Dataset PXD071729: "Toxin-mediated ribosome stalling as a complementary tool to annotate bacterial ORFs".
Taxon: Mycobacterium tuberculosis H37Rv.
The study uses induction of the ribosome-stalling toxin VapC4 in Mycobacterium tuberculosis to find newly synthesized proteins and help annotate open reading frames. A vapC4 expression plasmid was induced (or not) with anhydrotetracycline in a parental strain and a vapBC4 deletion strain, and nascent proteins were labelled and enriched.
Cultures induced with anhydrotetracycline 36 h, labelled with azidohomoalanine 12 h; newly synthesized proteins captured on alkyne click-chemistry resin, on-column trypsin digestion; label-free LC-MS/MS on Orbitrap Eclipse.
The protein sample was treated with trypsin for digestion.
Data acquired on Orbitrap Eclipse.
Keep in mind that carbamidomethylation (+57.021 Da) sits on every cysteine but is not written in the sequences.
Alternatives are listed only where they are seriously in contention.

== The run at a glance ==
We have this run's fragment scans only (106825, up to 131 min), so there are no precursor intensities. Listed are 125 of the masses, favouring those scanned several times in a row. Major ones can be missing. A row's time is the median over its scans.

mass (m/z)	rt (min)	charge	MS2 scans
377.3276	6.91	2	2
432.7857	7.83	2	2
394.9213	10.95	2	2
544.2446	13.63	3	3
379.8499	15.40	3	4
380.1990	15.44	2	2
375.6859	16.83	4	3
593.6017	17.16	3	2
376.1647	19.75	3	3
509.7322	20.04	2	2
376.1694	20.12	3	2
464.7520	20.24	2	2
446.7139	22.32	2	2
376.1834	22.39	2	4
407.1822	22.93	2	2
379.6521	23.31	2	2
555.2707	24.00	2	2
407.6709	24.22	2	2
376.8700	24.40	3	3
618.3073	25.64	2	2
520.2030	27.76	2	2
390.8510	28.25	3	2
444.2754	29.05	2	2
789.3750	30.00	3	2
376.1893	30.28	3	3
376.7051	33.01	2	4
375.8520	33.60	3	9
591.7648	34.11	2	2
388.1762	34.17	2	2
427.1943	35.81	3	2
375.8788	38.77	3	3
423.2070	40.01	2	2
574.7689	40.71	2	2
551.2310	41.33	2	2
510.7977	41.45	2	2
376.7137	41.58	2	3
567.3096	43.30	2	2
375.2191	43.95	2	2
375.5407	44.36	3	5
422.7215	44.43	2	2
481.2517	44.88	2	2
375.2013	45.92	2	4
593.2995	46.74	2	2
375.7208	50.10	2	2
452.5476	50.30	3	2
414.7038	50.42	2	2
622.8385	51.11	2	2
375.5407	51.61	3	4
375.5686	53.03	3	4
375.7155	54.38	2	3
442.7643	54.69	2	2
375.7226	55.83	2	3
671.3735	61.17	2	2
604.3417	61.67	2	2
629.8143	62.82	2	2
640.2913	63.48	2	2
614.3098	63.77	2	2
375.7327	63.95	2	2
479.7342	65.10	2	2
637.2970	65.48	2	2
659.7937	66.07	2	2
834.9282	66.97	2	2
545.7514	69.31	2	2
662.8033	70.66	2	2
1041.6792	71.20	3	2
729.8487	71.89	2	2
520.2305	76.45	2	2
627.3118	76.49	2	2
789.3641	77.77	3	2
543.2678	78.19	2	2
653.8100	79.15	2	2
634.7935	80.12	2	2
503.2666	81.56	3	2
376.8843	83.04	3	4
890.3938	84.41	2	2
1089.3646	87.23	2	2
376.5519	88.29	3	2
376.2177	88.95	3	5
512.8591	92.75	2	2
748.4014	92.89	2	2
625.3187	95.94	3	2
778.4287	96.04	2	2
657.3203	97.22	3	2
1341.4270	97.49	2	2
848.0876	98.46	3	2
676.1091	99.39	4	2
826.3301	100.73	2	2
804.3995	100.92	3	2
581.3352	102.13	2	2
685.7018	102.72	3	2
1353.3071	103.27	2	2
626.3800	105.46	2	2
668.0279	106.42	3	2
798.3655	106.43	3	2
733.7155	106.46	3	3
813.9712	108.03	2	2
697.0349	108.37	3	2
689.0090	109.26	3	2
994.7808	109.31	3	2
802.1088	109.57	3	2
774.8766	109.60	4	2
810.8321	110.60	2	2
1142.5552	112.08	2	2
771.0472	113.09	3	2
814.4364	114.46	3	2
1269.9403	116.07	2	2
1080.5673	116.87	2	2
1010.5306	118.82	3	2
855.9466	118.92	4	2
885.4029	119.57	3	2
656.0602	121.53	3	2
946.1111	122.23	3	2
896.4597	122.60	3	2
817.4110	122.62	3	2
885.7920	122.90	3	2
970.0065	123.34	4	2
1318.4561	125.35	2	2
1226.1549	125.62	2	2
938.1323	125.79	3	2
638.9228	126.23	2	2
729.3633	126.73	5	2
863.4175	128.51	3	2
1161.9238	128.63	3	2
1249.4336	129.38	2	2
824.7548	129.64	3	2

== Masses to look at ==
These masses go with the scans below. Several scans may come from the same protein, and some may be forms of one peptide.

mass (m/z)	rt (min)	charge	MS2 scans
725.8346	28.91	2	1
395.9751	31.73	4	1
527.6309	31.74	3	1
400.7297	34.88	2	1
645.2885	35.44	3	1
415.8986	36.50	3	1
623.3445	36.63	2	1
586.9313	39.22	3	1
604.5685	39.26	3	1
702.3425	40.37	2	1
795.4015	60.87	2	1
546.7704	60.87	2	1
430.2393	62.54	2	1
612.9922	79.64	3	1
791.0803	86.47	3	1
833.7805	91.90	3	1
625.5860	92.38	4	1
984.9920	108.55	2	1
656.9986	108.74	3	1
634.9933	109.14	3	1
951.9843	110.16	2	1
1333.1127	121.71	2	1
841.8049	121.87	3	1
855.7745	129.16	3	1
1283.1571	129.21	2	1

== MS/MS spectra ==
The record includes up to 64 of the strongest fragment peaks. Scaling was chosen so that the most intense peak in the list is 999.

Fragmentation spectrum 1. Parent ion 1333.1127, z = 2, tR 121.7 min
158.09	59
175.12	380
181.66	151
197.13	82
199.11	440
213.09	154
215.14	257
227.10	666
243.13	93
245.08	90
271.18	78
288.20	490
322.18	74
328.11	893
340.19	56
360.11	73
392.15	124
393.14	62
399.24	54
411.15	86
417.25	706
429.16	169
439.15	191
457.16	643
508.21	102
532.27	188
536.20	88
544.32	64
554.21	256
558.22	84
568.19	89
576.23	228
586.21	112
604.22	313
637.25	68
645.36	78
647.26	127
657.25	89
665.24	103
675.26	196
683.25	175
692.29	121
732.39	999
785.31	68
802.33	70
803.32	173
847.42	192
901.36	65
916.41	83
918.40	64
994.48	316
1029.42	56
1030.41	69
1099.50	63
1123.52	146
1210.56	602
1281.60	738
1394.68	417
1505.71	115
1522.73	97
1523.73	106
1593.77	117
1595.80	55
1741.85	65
Proposed peptide: ELPEPDDEFAQLASEFDSIDELR
Chance of being right: 99%
Source protein: Trigger factor (tig, P9WG55)
Peaks accounted for:
- y1-NH3, 158.09
- y1, 175.12
- PE-CO internal, 199.11
- PD internal, 213.09
- a2, 215.14
- PE internal, 227.10
- b2, 243.13
- DE internal, 245.08
- y2-NH3, 271.18
- y2, 288.20
- b3-H2O, 322.18
- PDD internal, 328.11
- b3, 340.19
- DDE internal, 360.11
- DEF internal, 392.15
- y3-H2O, 399.24
- y3, 417.25
- EPDD internal, 457.16
- y4, 532.27
- PEPDD internal, 554.21
- PDDEF internal, 604.22
- y5, 645.36
- PDDEFA internal, 675.26
- PEPDDE internal, 683.25
- y6, 732.39
- y7, 847.42
- y8, 994.48
- y9, 1123.52
- y10, 1210.56
- y11, 1281.60
- y12, 1394.68
- y13-NH3, 1505.71
- y13, 1522.73
- y13 iso1, 1523.73
- y14, 1593.77

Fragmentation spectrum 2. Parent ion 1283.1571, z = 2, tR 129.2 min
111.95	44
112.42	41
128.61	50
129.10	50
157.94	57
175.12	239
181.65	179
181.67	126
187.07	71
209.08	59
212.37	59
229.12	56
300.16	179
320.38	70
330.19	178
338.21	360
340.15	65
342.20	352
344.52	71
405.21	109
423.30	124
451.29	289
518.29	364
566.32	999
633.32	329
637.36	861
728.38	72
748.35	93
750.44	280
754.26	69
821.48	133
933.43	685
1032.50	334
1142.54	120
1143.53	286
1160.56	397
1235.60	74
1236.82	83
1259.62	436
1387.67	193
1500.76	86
Proposed peptide: (pyro)-QLLLDALADELQVQVGQDDLTER
Chance of being right: 99%
Source protein: Trigger factor (tig, P9WG55)
Peaks accounted for:
- y1, 175.12
- DA internal, 187.07
- LD internal, 229.12
- LDA internal, 300.16
- b3, 338.21
- LLD internal, 342.20
- y3, 405.21
- a4, 423.30
- b4, 451.29
- y4, 518.29
- b5, 566.32
- y5, 633.32
- b6, 637.36
- y6, 748.35
- b7, 750.44
- b8, 821.48
- y8, 933.43
- y9, 1032.50
- y10-H2O, 1142.54
- y10-NH3, 1143.53
- y10, 1160.56
- y11, 1259.62
- y12, 1387.67
- y13, 1500.76

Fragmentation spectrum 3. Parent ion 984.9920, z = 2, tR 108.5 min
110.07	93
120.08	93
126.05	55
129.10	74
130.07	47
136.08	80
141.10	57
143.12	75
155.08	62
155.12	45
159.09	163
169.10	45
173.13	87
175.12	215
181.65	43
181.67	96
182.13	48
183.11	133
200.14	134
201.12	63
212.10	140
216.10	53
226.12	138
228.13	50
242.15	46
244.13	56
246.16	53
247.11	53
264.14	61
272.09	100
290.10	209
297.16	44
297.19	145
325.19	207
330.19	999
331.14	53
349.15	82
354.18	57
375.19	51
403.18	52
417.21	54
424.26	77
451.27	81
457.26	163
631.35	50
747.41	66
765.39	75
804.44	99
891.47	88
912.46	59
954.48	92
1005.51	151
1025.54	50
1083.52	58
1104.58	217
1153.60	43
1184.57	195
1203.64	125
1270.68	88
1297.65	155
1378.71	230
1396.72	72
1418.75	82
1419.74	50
Proposed peptide: QYGIEPQQLFGYLQER
Chance of being right: 90%
Source protein: Trigger factor (tig, P9WG55)
Peaks accounted for:
- imm F, 120.08
- imm Y, 136.08
- y1, 175.12
- a2, 264.14
- b3-H2O, 331.14
- b3, 349.15
- y6, 765.39
- y7, 912.46
- y8, 1025.54
- y9, 1153.60
- y11, 1378.71
Likely interfering peptide: SSDLFSQVVNSGPGSFLAR [z=2] - y2 246.16, b3 290.10, b4 403.18, y8 804.44, y9 891.47, y10 1005.51, y11 1104.58, y12 1203.64

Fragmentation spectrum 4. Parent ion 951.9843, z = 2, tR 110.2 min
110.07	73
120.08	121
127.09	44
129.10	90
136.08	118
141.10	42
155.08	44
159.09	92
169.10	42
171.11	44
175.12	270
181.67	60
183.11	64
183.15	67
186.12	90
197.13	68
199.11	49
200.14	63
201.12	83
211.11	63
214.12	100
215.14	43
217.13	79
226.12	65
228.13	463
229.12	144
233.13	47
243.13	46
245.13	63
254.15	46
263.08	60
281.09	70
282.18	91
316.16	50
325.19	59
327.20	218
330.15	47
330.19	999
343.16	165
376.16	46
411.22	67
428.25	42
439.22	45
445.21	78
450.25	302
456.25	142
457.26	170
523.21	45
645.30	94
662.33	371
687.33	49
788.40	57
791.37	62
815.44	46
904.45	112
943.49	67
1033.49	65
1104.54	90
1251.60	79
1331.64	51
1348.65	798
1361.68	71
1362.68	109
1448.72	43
Proposed peptide: INVEVPFAELEPDFQR
Chance of being right: 99%
Source protein: Trigger factor (tig, P9WG55)
Peaks accounted for:
- imm F, 120.08
- y1, 175.12
- NV-CO internal, 186.12
- VP internal, 197.13
- a2, 200.14
- VE-CO internal, 201.12
- b2-NH3, 211.11
- NV internal, 214.12
- EL-CO internal, 215.14
- PF-CO internal, 217.13
- b2, 228.13
- VE internal, 229.12
- EL internal, 243.13
- PF internal, 245.13
- PFA internal, 316.16
- b3, 327.20
- NVE internal, 343.16
- a4, 428.25
- b4-NH3, 439.22
- PFAE internal, 445.21
- y3, 450.25
- b4, 456.25
- y5-NH3, 645.30
- y5, 662.33
- PFAELE internal, 687.33
- y6, 791.37
- y7, 904.45
- y8, 1033.49
- y9, 1104.54
- y10, 1251.60
- y11, 1348.65

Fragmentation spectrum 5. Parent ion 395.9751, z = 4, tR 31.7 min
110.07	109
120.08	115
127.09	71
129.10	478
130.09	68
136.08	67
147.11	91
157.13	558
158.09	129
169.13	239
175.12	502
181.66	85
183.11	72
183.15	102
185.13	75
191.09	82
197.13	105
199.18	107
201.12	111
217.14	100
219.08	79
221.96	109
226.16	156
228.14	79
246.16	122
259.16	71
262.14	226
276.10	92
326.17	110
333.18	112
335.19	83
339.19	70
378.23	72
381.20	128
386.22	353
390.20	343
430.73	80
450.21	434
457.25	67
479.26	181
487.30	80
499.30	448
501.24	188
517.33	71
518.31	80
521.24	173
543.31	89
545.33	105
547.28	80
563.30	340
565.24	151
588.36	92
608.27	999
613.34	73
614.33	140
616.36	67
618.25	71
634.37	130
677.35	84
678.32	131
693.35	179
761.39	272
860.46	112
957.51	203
Proposed peptide: APVEVKPVGGEQSKR
Chance of being right: 90%
Source protein: carbonic anhydrase (Rv3273, P96878)
Peaks accounted for:
- y1-NH3, 158.09
- y1, 175.12
- y7^2+, 381.20
- y8^2+, 430.73
- y9^2+, 479.26
- y4, 518.31
- y10^2+, 543.31
- y7, 761.39
- y8, 860.46
- y9, 957.51

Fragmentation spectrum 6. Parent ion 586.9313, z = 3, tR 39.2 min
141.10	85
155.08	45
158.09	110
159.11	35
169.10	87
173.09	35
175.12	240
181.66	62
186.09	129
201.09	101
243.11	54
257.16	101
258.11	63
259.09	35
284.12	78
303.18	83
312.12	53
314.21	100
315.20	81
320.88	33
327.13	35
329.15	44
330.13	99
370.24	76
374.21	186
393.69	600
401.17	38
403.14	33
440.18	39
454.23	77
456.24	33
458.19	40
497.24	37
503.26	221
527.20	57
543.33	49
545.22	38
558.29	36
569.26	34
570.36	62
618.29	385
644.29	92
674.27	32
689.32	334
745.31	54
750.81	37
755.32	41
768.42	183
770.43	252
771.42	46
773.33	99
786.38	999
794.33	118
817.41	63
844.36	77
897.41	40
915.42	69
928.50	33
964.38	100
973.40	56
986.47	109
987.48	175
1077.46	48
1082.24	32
Proposed peptide: VSAGEAEEAEPADEGAAR
Chance of being right: 99%
Source protein: Trigger factor (tig, P9WG55)
Peaks accounted for:
- y1-NH3, 158.09
- a2, 159.11
- b2-H2O, 169.10
- EA-CO internal, 173.09
- y1, 175.12
- EA internal, 201.09
- AGE internal, 258.11
- EE internal, 259.09
- PAD internal, 284.12
- EAE-H2O internal, 312.12
- AGEA internal, 329.15
- EAE internal, 330.13
- y4, 374.21
- y8^2+, 393.69
- AEEA internal, 401.17
- b6-H2O, 497.24
- y5, 503.26
- y6, 618.29
- b7, 644.29
- y7, 689.32
- b8-H2O, 755.32
- b8, 773.33
- y8, 786.38
- b9, 844.36
- y9-H2O, 897.41
- y9, 915.42
- b10, 973.40
- y10, 986.47
Likely interfering peptide: NAGCPLGADPAK [z=2] - b2 186.09, b3 243.11, y3 315.20, b4 403.14, y6 558.29

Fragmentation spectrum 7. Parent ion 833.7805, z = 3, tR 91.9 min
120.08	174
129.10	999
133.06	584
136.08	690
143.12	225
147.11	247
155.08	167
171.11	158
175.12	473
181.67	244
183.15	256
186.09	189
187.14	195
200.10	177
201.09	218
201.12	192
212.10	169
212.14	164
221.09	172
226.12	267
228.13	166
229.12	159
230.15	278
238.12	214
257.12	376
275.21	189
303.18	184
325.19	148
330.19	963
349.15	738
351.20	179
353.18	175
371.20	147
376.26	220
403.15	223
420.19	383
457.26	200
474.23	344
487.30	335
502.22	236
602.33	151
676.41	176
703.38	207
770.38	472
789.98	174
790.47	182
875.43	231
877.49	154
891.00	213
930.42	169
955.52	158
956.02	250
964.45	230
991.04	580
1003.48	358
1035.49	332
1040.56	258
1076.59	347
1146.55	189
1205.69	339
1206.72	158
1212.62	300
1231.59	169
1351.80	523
Proposed peptide: YGQAVAESDVQPLGRPNIEVTKK
Chance of being right: 99%
Source protein: Trigger factor (tig, P9WG55)
Peaks accounted for:
- y1-H2O, 129.10
- imm Y, 136.08
- y1, 147.11
- b2, 221.09
- GQA internal, 257.12
- y2, 275.21
- VQP internal, 325.19
- b3, 349.15
- y3, 376.26
- AESD internal, 403.15
- b4, 420.19
- b5-NH3, 502.22
- y12^2+, 676.41
- y14^2+, 789.98
- y16^2+, 891.00
- y17^2+, 955.52
- y17^2+ iso1, 956.02
- y18^2+, 991.04
- y19^2+, 1040.56
- y12, 1351.80

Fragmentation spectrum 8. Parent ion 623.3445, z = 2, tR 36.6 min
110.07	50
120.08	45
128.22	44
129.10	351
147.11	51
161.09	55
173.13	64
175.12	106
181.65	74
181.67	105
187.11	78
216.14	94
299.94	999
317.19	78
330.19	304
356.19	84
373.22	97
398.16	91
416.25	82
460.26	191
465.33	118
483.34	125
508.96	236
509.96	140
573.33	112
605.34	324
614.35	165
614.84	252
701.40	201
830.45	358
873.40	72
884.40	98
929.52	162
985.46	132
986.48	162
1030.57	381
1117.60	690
Proposed peptide: KSTVEQLSPTR
Chance of being right: 99%
Source protein: Trigger factor (tig, P9WG55)
Peaks accounted for:
- y1, 175.12
- b2, 216.14
- b3, 317.19
- y3-NH3, 356.19
- y3, 373.22
- b4, 416.25
- y4, 460.26
- y5, 573.33
- p-H2O^2+, 614.35
- p-NH3^2+, 614.84
- y6, 701.40
- y7, 830.45
- y8, 929.52
- y9, 1030.57
- y10, 1117.60

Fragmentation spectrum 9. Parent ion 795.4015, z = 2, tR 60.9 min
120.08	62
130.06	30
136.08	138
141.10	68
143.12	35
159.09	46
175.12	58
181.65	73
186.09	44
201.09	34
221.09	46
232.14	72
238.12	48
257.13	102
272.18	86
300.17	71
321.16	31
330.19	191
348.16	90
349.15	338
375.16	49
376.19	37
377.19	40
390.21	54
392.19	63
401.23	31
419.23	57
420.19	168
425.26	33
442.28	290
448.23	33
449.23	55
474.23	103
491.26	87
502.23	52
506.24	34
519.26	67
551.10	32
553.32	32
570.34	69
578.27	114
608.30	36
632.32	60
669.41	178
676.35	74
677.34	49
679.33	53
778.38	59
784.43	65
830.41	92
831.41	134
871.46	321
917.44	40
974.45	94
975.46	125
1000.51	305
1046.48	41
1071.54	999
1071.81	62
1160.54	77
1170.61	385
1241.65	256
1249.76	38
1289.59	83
Compared with scan 7, this peptide measures about 909.53 Da lighter. The peaks in common include scan 7's b2, b3 and b4. Shifted by that mass: that scan's y12 to 442.28 (y4 here).
Proposed peptide: YGQAVAESDVQPLGR
Chance of being right: 99%
Source protein: Trigger factor (tig, P9WG55)
Peaks accounted for:
- imm Y, 136.08
- y1, 175.12
- GQ internal, 186.09
- AE internal, 201.09
- b2, 221.09
- y2, 232.14
- GQA internal, 257.13
- a3, 321.16
- b3, 349.15
- a4, 392.19
- b4, 420.19
- y4-NH3, 425.26
- y4, 442.28
- a5, 491.26
- b5-NH3, 502.23
- b5, 519.26
- y5, 570.34
- y6, 669.41
- y13-H2O^2+, 676.35
- y7, 784.43
- y8, 871.46
- y9, 1000.51
- y10, 1071.54
- y11, 1170.61
- y12, 1241.65

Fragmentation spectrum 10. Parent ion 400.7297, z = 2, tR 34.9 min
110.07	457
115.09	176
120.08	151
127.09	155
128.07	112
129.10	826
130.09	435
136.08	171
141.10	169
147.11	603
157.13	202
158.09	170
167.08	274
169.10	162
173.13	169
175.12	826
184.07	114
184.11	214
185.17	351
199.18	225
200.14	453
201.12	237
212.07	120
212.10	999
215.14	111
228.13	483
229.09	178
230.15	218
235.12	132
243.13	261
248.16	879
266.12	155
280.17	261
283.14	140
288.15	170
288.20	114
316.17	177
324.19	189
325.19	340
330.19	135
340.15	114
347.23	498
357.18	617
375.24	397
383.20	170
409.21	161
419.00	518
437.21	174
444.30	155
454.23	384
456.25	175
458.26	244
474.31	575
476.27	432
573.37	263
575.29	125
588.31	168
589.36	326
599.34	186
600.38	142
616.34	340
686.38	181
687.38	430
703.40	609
Proposed peptide: PNIEVTK
Chance of being right: 99%
Source protein: Trigger factor (tig, P9WG55)
Peaks accounted for:
- y1-H2O, 129.10
- y1-NH3, 130.09
- y1, 147.11
- a2, 184.11
- b2, 212.10
- y2-H2O, 230.15
- y2, 248.16
- b3, 325.19
- y3, 347.23
- NIE internal, 357.18
- b4-NH3, 437.21
- b4, 454.23
- NIEV internal, 456.25
- y4-H2O, 458.26
- y4, 476.27
- y5, 589.36
- y6-NH3, 686.38
- y6, 703.40

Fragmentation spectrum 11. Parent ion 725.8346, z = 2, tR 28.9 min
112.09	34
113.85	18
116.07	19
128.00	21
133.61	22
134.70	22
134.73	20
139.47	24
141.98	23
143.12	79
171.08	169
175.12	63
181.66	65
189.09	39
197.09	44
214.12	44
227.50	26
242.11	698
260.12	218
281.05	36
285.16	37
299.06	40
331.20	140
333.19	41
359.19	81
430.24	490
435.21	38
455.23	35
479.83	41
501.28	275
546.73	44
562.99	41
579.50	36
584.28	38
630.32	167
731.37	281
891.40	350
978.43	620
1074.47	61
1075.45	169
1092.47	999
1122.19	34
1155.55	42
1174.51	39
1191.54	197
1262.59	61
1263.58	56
Proposed peptide: STAVNSCTEAPASR
Chance of being right: 99%
Source protein: carbonic anhydrase (Rv3273, P96878)
Peaks accounted for:
- imm R-NH3, 112.09
- b2-H2O, 171.08
- y1, 175.12
- b2, 189.09
- VN internal, 214.12
- b3-H2O, 242.11
- b3, 260.12
- AVN internal, 285.16
- a4, 331.20
- y3, 333.19
- b4, 359.19
- y4, 430.24
- b5-H2O, 455.23
- y5, 501.28
- y6, 630.32
- y7, 731.37
- y8, 891.40
- y9, 978.43
- y10-H2O, 1074.47
- y10-NH3, 1075.45
- y10, 1092.47
- y11-NH3, 1174.51
- y11, 1191.54
- y12, 1262.59

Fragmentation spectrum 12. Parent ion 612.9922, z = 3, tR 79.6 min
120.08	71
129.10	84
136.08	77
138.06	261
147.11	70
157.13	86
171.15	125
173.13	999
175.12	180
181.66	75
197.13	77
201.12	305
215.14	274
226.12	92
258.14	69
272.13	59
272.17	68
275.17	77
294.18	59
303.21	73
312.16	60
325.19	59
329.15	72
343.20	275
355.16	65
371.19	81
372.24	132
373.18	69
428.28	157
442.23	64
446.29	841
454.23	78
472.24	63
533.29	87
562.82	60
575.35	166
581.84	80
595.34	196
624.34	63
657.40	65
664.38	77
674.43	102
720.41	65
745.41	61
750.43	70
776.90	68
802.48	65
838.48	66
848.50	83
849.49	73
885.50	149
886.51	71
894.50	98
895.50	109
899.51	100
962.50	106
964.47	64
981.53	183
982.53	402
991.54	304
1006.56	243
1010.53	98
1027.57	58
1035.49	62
Proposed peptide: LAAGEHAGQEAQVTVTVR
Chance of being right: 90%
Source protein: Trigger factor (tig, P9WG55)
Peaks accounted for:
- a2, 157.13
- y1, 175.12
- b5, 442.23
- y5, 575.35
- y6-NH3, 657.40
- y6, 674.43
- y7, 802.48
- b11, 1035.49

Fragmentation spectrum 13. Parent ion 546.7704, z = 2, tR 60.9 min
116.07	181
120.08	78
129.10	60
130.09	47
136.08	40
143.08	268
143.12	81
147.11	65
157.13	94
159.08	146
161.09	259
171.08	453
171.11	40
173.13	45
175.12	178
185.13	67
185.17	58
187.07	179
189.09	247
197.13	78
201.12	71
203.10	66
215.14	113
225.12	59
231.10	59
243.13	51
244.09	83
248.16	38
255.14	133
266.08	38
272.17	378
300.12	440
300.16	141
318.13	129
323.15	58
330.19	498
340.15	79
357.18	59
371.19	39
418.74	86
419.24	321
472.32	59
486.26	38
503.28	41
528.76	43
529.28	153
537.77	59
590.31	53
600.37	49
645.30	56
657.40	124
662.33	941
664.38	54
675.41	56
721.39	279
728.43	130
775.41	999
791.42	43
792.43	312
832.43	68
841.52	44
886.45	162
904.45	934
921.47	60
Proposed peptide: STELDQFPR
Chance of being right: 99%
Source protein: ESX-3 secretion system ATPase EccB3 (eccB3, P9WNR3)
Peaks accounted for:
- imm F, 120.08
- a2, 161.09
- b2-H2O, 171.08
- y1, 175.12
- b2, 189.09
- TE-CO internal, 203.10
- EL-CO internal, 215.14
- EL-H2O internal, 225.12
- TE internal, 231.10
- EL internal, 243.13
- DQ internal, 244.09
- y2-NH3, 255.14
- y2, 272.17
- b3-H2O, 300.12
- b3, 318.13
- y5-NH3^2+, 323.15
- LDQ internal, 357.18
- y3, 419.24
- p-H2O^2+, 537.77
- y5-NH3, 645.30
- y5, 662.33
- y6, 775.41
- y7-H2O, 886.45
- y7, 904.45

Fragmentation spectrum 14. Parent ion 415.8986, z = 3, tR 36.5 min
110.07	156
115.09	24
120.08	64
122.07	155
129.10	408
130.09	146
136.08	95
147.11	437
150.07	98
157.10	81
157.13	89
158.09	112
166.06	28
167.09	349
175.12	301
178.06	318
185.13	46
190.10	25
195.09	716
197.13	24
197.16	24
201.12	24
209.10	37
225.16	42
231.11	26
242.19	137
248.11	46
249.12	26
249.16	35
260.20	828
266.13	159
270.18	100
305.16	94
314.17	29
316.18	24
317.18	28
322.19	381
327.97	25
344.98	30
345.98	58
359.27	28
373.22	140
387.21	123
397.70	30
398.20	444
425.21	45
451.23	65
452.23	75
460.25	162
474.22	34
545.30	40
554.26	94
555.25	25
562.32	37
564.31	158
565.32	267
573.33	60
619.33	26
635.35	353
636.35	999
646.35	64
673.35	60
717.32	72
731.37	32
The same neutral mass as scan 8, in a different charge state and at about the same time. Shared peaks include scan 8's b3, y1, y3, y4 and y5.
Proposed peptide: KSTVEQLSPTR
Chance of being right: 90%
Source protein: Trigger factor (tig, P9WG55)
Peaks accounted for:
- y1-NH3, 158.09
- y1, 175.12
- b3, 317.18
- y3, 373.22
- y4, 460.25
- y5, 573.33
- b6, 673.35

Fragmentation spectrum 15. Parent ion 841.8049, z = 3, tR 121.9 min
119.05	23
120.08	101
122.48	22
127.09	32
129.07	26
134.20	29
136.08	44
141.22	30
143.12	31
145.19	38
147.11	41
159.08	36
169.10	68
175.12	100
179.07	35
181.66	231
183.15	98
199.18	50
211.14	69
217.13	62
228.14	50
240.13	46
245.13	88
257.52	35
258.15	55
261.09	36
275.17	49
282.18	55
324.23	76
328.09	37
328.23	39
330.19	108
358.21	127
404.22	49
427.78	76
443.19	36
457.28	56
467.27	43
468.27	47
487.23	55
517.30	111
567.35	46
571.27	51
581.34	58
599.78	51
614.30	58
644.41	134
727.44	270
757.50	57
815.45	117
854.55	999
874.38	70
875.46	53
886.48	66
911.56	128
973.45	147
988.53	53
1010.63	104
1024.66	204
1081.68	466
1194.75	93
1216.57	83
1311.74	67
Proposed peptide: EMVGQGSANVVSGLLGGLPITGVIVR
Chance of being right: 90%
Source protein: carbonic anhydrase (Rv3273, P96878)
Peaks accounted for:
- SA internal, 159.08
- y1, 175.12
- LP-CO internal, 183.15
- LP internal, 211.14
- LGG internal, 228.14
- SGL-H2O internal, 240.13
- SGL internal, 258.15
- b2, 261.09
- LPI internal, 324.23
- y8^2+, 427.78
- y6, 644.41
- y7, 757.50
- y8, 854.55
- b9, 874.38
- b10, 973.45
- y10, 1024.66
- y11, 1081.68
- y12, 1194.75
- b13, 1216.57

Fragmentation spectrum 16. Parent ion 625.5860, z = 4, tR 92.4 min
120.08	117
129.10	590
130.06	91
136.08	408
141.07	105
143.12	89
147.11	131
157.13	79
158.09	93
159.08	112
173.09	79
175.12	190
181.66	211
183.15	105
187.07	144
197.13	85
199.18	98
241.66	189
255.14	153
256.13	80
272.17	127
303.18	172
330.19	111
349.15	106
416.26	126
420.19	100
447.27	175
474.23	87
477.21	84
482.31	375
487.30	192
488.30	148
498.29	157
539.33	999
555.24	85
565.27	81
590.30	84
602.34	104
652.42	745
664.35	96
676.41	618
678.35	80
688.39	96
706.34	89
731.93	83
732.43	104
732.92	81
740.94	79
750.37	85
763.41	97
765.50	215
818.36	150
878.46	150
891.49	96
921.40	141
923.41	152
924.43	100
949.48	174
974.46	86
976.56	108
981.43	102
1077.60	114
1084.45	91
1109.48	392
Same neutral mass as scan 7, in a different charge state and at about the same time. The peaks in common include that scan's b3, b4, y1 and y12^2+.
Proposed peptide: YGQAVAESDVQPLGRPNIEVTKK
Chance of being right: 90%
Source protein: Trigger factor (tig, P9WG55)
Peaks accounted for:
- y1-H2O, 129.10
- imm Y, 136.08
- y1, 147.11
- b3, 349.15
- b4, 420.19
- b6, 590.30
- y12^2+, 676.41
- y13-NH3^2+, 731.93
- y13-NH3^2+ iso1, 732.43
- b9, 921.40

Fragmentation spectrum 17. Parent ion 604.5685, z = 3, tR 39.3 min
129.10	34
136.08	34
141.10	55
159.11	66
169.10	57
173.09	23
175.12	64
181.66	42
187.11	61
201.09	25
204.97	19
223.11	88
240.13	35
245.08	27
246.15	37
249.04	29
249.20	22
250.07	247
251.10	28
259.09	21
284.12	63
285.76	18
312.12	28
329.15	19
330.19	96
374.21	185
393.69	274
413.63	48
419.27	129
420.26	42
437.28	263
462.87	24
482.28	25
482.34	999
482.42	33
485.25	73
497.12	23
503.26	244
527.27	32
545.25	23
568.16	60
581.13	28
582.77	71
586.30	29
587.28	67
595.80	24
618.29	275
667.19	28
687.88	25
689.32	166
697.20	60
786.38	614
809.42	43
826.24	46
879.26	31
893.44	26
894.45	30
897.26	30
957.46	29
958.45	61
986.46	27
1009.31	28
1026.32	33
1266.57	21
Relative to scan 6, this peptide measures about 52.91 Da heavier. Recurring here: scan 6's y1, y4, y5, y6, y7, y8, y8^2+ and y10. Shifted by that mass: scan 6's b7 to 697.20, b8 to 826.24, b10 to 1026.32.
Proposed peptide: VSAGEAEEAEPADEGAAR and an iron(III) ion in place of three protons (+52.911 Da), position not fixed by the fragments
Chance of being right: 90%
Source protein: Trigger factor (tig, P9WG55)
Peaks accounted for:
- a2, 159.11
- b2-H2O, 169.10
- AE-CO internal, 173.09
- y1, 175.12
- b2, 187.11
- AE internal, 201.09
- b3-H2O, 240.13
- DE internal, 245.08
- y2, 246.15
- EE internal, 259.09
- PAD internal, 284.12
- EGAA internal, 329.15
- y4, 374.21
- y8^2+, 393.69
- y5-H2O, 485.25
- b5, 497.12
- y5, 503.26
- b6, 568.16
- y6, 618.29
- y7, 689.32
- b7, 697.20
- y8, 786.38
- b8, 826.24
- b9-H2O, 879.26
- y10, 986.46
- b10, 1026.32

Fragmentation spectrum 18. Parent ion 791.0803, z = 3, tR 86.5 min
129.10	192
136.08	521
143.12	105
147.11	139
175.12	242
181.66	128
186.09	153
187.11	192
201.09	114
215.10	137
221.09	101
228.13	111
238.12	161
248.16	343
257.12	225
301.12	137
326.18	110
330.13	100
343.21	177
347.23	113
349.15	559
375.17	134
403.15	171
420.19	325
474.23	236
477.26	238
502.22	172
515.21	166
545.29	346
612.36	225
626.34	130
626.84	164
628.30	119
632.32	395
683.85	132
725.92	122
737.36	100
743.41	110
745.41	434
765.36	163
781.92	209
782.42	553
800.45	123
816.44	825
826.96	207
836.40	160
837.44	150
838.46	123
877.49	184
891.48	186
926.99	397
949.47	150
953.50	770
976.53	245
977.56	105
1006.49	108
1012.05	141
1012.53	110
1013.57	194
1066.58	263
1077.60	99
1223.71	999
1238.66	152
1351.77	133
Against scan 16, this peptide measures about 128.10 Da lighter. Shared peaks include that scan's b3, b4 and y1. Shifted by that mass, divided by the ion's charge: scan 16's y12^2+ to 612.36 (y11^2+ here).
Proposed peptide: YGQAVAESDVQPLGRPNIEVTK
Chance of being right: 99%
Source protein: Trigger factor (tig, P9WG55)
Peaks accounted for:
- y1-H2O, 129.10
- imm Y, 136.08
- y1, 147.11
- b2, 221.09
- y2, 248.16
- GQA internal, 257.12
- y3, 347.23
- b3, 349.15
- b4, 420.19
- y11^2+, 612.36
- y13^2+, 725.92
- y7, 800.45
- y15^2+, 826.96
- y16^2+, 891.48
- y17^2+, 926.99
- y18^2+, 976.53
- y19^2+, 1012.05
- y9, 1013.57
- y11, 1223.71
- y12, 1351.77
Likely interfering peptide: DVDGQLHALSPICR [z=2] - y1 175.12, b2 215.10, b3 330.13, b5 515.21, y4 545.29, b6 628.30, y5 632.32, y6 745.41, b7 765.36, y7 816.44, b9 949.47, y8 953.50, y9 1066.58

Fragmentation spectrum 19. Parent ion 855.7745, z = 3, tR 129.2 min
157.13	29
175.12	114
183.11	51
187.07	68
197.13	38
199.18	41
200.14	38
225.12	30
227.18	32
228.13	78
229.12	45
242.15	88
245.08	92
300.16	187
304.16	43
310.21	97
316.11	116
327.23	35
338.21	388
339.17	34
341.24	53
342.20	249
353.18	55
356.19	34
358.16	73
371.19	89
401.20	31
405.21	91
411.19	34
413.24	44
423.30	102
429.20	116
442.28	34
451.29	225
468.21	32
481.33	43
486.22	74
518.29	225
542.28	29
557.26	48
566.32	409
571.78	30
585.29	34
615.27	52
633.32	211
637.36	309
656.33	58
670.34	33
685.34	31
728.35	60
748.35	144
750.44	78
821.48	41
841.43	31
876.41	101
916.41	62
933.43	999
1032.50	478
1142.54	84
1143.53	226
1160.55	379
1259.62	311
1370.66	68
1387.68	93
The same neutral mass as scan 2, at another charge and at about the same time. Recurring here: that scan's y4, y5, y6, y8, y9, y10, y11 and y12.
Proposed peptide: (pyro)-QLLLDALADELQVQVGQDDLTER
Chance of being right: 99%
Source protein: Trigger factor (tig, P9WG55)
Peaks accounted for:
- y1, 175.12
- DA internal, 187.07
- a2, 197.13
- LL-CO internal, 199.18
- QV-CO internal, 200.14
- b2, 225.12
- LL internal, 227.18
- QV internal, 228.13
- LD internal, 229.12
- LQ internal, 242.15
- DE internal, 245.08
- LDA internal, 300.16
- y2, 304.16
- a3, 310.21
- ADE internal, 316.11
- b3, 338.21
- LLD internal, 342.20
- ELQ-H2O internal, 353.18
- QVQ internal, 356.19
- DEL internal, 358.16
- ELQ internal, 371.19
- y3, 405.21
- LLDA internal, 413.24
- a4, 423.30
- LADE internal, 429.20
- b4, 451.29
- DELQ internal, 486.22
- y4, 518.29
- b5, 566.32
- y10-H2O^2+, 571.78
- y5, 633.32
- b6, 637.36
- y12-H2O^2+, 685.34
- y6, 748.35
- b7, 750.44
- b8, 821.48
- y7, 876.41
- y8-NH3, 916.41
- y8, 933.43
- y9, 1032.50
- y10-H2O, 1142.54
- y10-NH3, 1143.53
- y10, 1160.55
- y11, 1259.62
- y12-NH3, 1370.66
- y12, 1387.68

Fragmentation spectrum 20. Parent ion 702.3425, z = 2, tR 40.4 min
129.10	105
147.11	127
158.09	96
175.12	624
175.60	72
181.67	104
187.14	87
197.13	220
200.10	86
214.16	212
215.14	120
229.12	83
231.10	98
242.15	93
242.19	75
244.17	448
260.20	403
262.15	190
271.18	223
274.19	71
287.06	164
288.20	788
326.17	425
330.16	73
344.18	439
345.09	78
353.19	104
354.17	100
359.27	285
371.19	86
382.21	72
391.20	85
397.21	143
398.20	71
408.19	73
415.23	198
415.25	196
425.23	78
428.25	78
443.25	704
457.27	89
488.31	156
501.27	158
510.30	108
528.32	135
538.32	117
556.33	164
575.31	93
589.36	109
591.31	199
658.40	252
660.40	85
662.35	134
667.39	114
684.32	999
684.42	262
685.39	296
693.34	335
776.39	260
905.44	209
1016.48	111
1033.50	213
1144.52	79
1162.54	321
Proposed peptide: QLEQENASLESR
Chance of being right: 99%
Peaks accounted for:
- y1-NH3, 158.09
- y1, 175.12
- a2, 214.16
- b2, 242.15
- y2, 262.15
- b3-H2O, 353.19
- b3-NH3, 354.17
- b3, 371.19
- y3, 391.20
- y5, 591.31
- y6, 662.35
- p-H2O^2+, 693.34
- y7, 776.39
- y8, 905.44
- y9-NH3, 1016.48
- y9, 1033.50
- y10-H2O, 1144.52
- y10, 1162.54

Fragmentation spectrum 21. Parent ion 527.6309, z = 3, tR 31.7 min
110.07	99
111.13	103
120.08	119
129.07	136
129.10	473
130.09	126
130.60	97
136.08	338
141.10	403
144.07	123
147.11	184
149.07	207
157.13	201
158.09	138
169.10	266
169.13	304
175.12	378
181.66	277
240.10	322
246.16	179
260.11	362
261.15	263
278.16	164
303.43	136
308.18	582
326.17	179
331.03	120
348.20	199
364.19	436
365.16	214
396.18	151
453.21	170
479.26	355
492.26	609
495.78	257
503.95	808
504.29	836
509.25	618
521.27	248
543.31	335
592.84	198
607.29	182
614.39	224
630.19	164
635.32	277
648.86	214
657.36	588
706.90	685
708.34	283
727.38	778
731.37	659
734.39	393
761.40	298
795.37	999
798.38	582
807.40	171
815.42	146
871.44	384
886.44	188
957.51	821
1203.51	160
Same neutral mass as scan 5, in a different charge state and at about the same time. Recurring here: that scan's y1, y7, y9, y9^2+ and y10^2+.
Proposed peptide: APVEVKPVGGEQSKR
Chance of being right: 99%
Source protein: carbonic anhydrase (Rv3273, P96878)
Peaks accounted for:
- a2, 141.10
- y1-NH3, 158.09
- b2, 169.10
- y1, 175.12
- PVE internal, 326.17
- y9^2+, 479.26
- y14^3+, 503.95
- y14^3+ iso1, 504.29
- y10^2+, 543.31
- y11^2+, 592.84
- y12-NH3^2+, 648.86
- y12^2+, 657.36
- y13^2+, 706.90
- y7, 761.40
- y9, 957.51
Likely interfering peptide: MQSTDGM(ox)IR [z=2] - b2 260.11, y4 492.26, y5 607.29, y6 708.34, y7 795.37

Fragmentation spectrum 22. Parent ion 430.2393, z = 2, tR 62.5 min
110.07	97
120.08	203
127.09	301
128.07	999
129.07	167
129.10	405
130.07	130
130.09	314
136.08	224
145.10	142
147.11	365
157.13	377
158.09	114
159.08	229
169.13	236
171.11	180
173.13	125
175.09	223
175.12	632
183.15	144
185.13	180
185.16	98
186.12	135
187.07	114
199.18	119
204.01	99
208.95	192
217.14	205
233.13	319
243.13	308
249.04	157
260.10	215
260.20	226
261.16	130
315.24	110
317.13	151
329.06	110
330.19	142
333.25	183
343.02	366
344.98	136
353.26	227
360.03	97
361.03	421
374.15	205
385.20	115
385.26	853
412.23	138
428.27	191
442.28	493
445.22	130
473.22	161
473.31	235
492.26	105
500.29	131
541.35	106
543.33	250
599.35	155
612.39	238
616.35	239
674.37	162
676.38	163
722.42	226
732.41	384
Proposed peptide: M(ox)LVDPLR
Chance of being right: 90%
Source protein: ESX-3 secretion system ATPase EccB3 (eccB3, P9WNR3)
Peaks accounted for:
- y1-NH3, 158.09
- y1, 175.12
- a2, 233.13
- y3, 385.26
- y4, 500.29
- y5, 599.35

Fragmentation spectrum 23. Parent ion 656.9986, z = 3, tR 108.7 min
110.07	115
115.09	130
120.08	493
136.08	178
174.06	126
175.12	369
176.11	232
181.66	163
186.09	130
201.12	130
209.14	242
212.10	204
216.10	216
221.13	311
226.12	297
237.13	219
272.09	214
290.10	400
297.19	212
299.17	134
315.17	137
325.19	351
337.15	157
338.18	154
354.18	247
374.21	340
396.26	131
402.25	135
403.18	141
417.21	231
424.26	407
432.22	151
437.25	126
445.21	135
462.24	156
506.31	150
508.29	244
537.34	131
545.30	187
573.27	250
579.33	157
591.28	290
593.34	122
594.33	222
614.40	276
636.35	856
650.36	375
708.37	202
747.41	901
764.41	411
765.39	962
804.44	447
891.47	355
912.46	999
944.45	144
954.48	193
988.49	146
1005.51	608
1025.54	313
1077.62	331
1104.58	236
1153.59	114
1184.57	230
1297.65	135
Same neutral mass as scan 3, at another charge and at about the same time. The peaks in common include scan 3's y1, y6, y7, y8 and y9.
Proposed peptide: QYGIEPQQLFGYLQER
Chance of being right: 99%
Source protein: Trigger factor (tig, P9WG55)
Peaks accounted for:
- imm F, 120.08
- imm Y, 136.08
- y1, 175.12
- PQQ internal, 354.18
- y3, 432.22
- b4-NH3, 445.21
- b4, 462.24
- y4, 545.30
- b5-H2O, 573.27
- b5, 591.28
- y5, 708.37
- y6, 765.39
- y7, 912.46
- b8, 944.45
- y8, 1025.54
- y9, 1153.59
Likely interfering peptide: SSDLFSQVVNSGPGSFLAR [z=3] - b3 290.10, b4 403.18, y4 506.31, y5 593.34, y6 650.36, y7 747.41, y8 804.44, y9 891.47, y10 1005.51, y11 1104.58

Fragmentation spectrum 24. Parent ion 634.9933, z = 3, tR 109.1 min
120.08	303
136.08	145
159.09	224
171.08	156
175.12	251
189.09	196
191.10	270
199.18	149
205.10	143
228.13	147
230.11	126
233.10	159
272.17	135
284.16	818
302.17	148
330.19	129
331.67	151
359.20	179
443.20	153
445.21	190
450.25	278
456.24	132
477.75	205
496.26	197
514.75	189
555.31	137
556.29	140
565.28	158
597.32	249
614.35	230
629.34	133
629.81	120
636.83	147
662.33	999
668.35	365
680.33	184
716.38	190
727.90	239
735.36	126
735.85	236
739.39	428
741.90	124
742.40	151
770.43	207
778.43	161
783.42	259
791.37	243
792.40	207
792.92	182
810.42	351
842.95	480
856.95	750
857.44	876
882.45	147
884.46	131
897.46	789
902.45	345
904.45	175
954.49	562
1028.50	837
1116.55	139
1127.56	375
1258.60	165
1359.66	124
Same neutral mass as scan 4, in a different charge state. Shared peaks include that scan's b2, b4, y1, y3, y5, y6 and y7.
Proposed peptide: INVEVPFAELEPDFQR
Chance of being right: 99%
Source protein: Trigger factor (tig, P9WG55)
Peaks accounted for:
- imm F, 120.08
- y1, 175.12
- b2, 228.13
- y5^2+, 331.67
- y3, 450.25
- b4, 456.24
- b5, 555.31
- y4, 565.28
- y5, 662.33
- y6, 791.37
- y7, 904.45
Likely interfering peptide: STLLQTMVMSAAATHSPR [z=3] - b2 189.09, y2 272.17, b3 302.17, y3 359.20, y4 496.26, y5 597.32, y6 668.35, y7 739.39, y8 810.42, y9 897.46, y10 1028.50, y11 1127.56, y12 1258.60, y13 1359.66

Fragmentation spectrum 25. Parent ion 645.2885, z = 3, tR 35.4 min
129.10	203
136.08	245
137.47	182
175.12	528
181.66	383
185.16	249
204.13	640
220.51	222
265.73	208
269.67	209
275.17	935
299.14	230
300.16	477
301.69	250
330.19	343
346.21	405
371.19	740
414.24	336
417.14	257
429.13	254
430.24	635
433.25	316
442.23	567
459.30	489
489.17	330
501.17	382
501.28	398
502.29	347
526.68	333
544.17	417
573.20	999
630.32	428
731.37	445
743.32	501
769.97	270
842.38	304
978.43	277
Relative to scan 11, this peptide measures about 483.19 Da heavier. Shared peaks include scan 11's y1, y4, y5, y6, y7 and y9. Moved by the same mass: that scan's b3 to 743.32 (b7 here), b4 to 842.38 (b8 here).
Proposed peptide: SQHMSTAVNSCTEAPASR
Chance of being right: 90%
Source protein: carbonic anhydrase (Rv3273, P96878)
Peaks accounted for:
- y1, 175.12
- y4, 430.24
- y5, 501.28
- y6, 630.32
- y7, 731.37
- b7, 743.32
- b8, 842.38
- y9, 978.43

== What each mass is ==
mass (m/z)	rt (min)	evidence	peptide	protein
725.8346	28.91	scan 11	STAVNSCTEAPASR	carbonic anhydrase (P96878)
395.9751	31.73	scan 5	APVEVKPVGGEQSKR	carbonic anhydrase (P96878)
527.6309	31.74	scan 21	APVEVKPVGGEQSKR	carbonic anhydrase (P96878)
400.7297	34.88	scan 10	PNIEVTK	tig
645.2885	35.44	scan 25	SQHMSTAVNSCTEAPASR	carbonic anhydrase (P96878)
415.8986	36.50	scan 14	KSTVEQLSPTR	tig
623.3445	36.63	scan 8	KSTVEQLSPTR	tig
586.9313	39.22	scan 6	VSAGEAEEAEPADEGAAR	tig
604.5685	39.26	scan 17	VSAGEAEEAEPADEGAAR, carrying an iron(III) ion in place of three protons (+52.911 Da) at an undetermined site	tig
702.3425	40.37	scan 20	QLEQENASLESR	-
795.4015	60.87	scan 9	YGQAVAESDVQPLGR	tig
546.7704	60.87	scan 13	STELDQFPR	eccB3
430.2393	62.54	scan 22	M(ox)LVDPLR	eccB3
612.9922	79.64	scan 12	LAAGEHAGQEAQVTVTVR	tig
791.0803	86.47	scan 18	YGQAVAESDVQPLGRPNIEVTK	tig
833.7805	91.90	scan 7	YGQAVAESDVQPLGRPNIEVTKK	tig
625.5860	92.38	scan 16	YGQAVAESDVQPLGRPNIEVTKK	tig
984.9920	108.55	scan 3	QYGIEPQQLFGYLQER	tig
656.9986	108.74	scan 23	QYGIEPQQLFGYLQER	tig
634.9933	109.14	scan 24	INVEVPFAELEPDFQR	tig
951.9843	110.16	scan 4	INVEVPFAELEPDFQR	tig
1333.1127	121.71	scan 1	ELPEPDDEFAQLASEFDSIDELR	tig
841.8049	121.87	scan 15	EMVGQGSANVVSGLLGGLPITGVIVR	carbonic anhydrase (P96878)
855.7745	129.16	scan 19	(pyro)-QLLLDALADELQVQVGQDDLTER	tig
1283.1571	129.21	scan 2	(pyro)-QLLLDALADELQVQVGQDDLTER	tig

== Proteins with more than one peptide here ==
- Scans 1, 2, 3, 4, 6, 7, 8, 9, 10, 12, 14, 16, 17, 18, 19, 23 and 24: 11 peptides of Trigger factor (tig, P9WG55). These scans cover residues 2-12, 15-30, 76-98, 218-235, 241-263, 354-376, 383-398 and 441-458 of its 466 residues.
- Scans 5, 11, 15, 21 and 25: 4 peptides of carbonic anhydrase (Rv3273, P96878). These scans cover residues 6-23, 300-325 and 429-443 of its 764 residues.
- Scans 13 and 22: 2 peptides of ESX-3 secretion system ATPase EccB3 (eccB3, P9WNR3). These scans cover residues 63-69 and 147-155 of its 538 residues.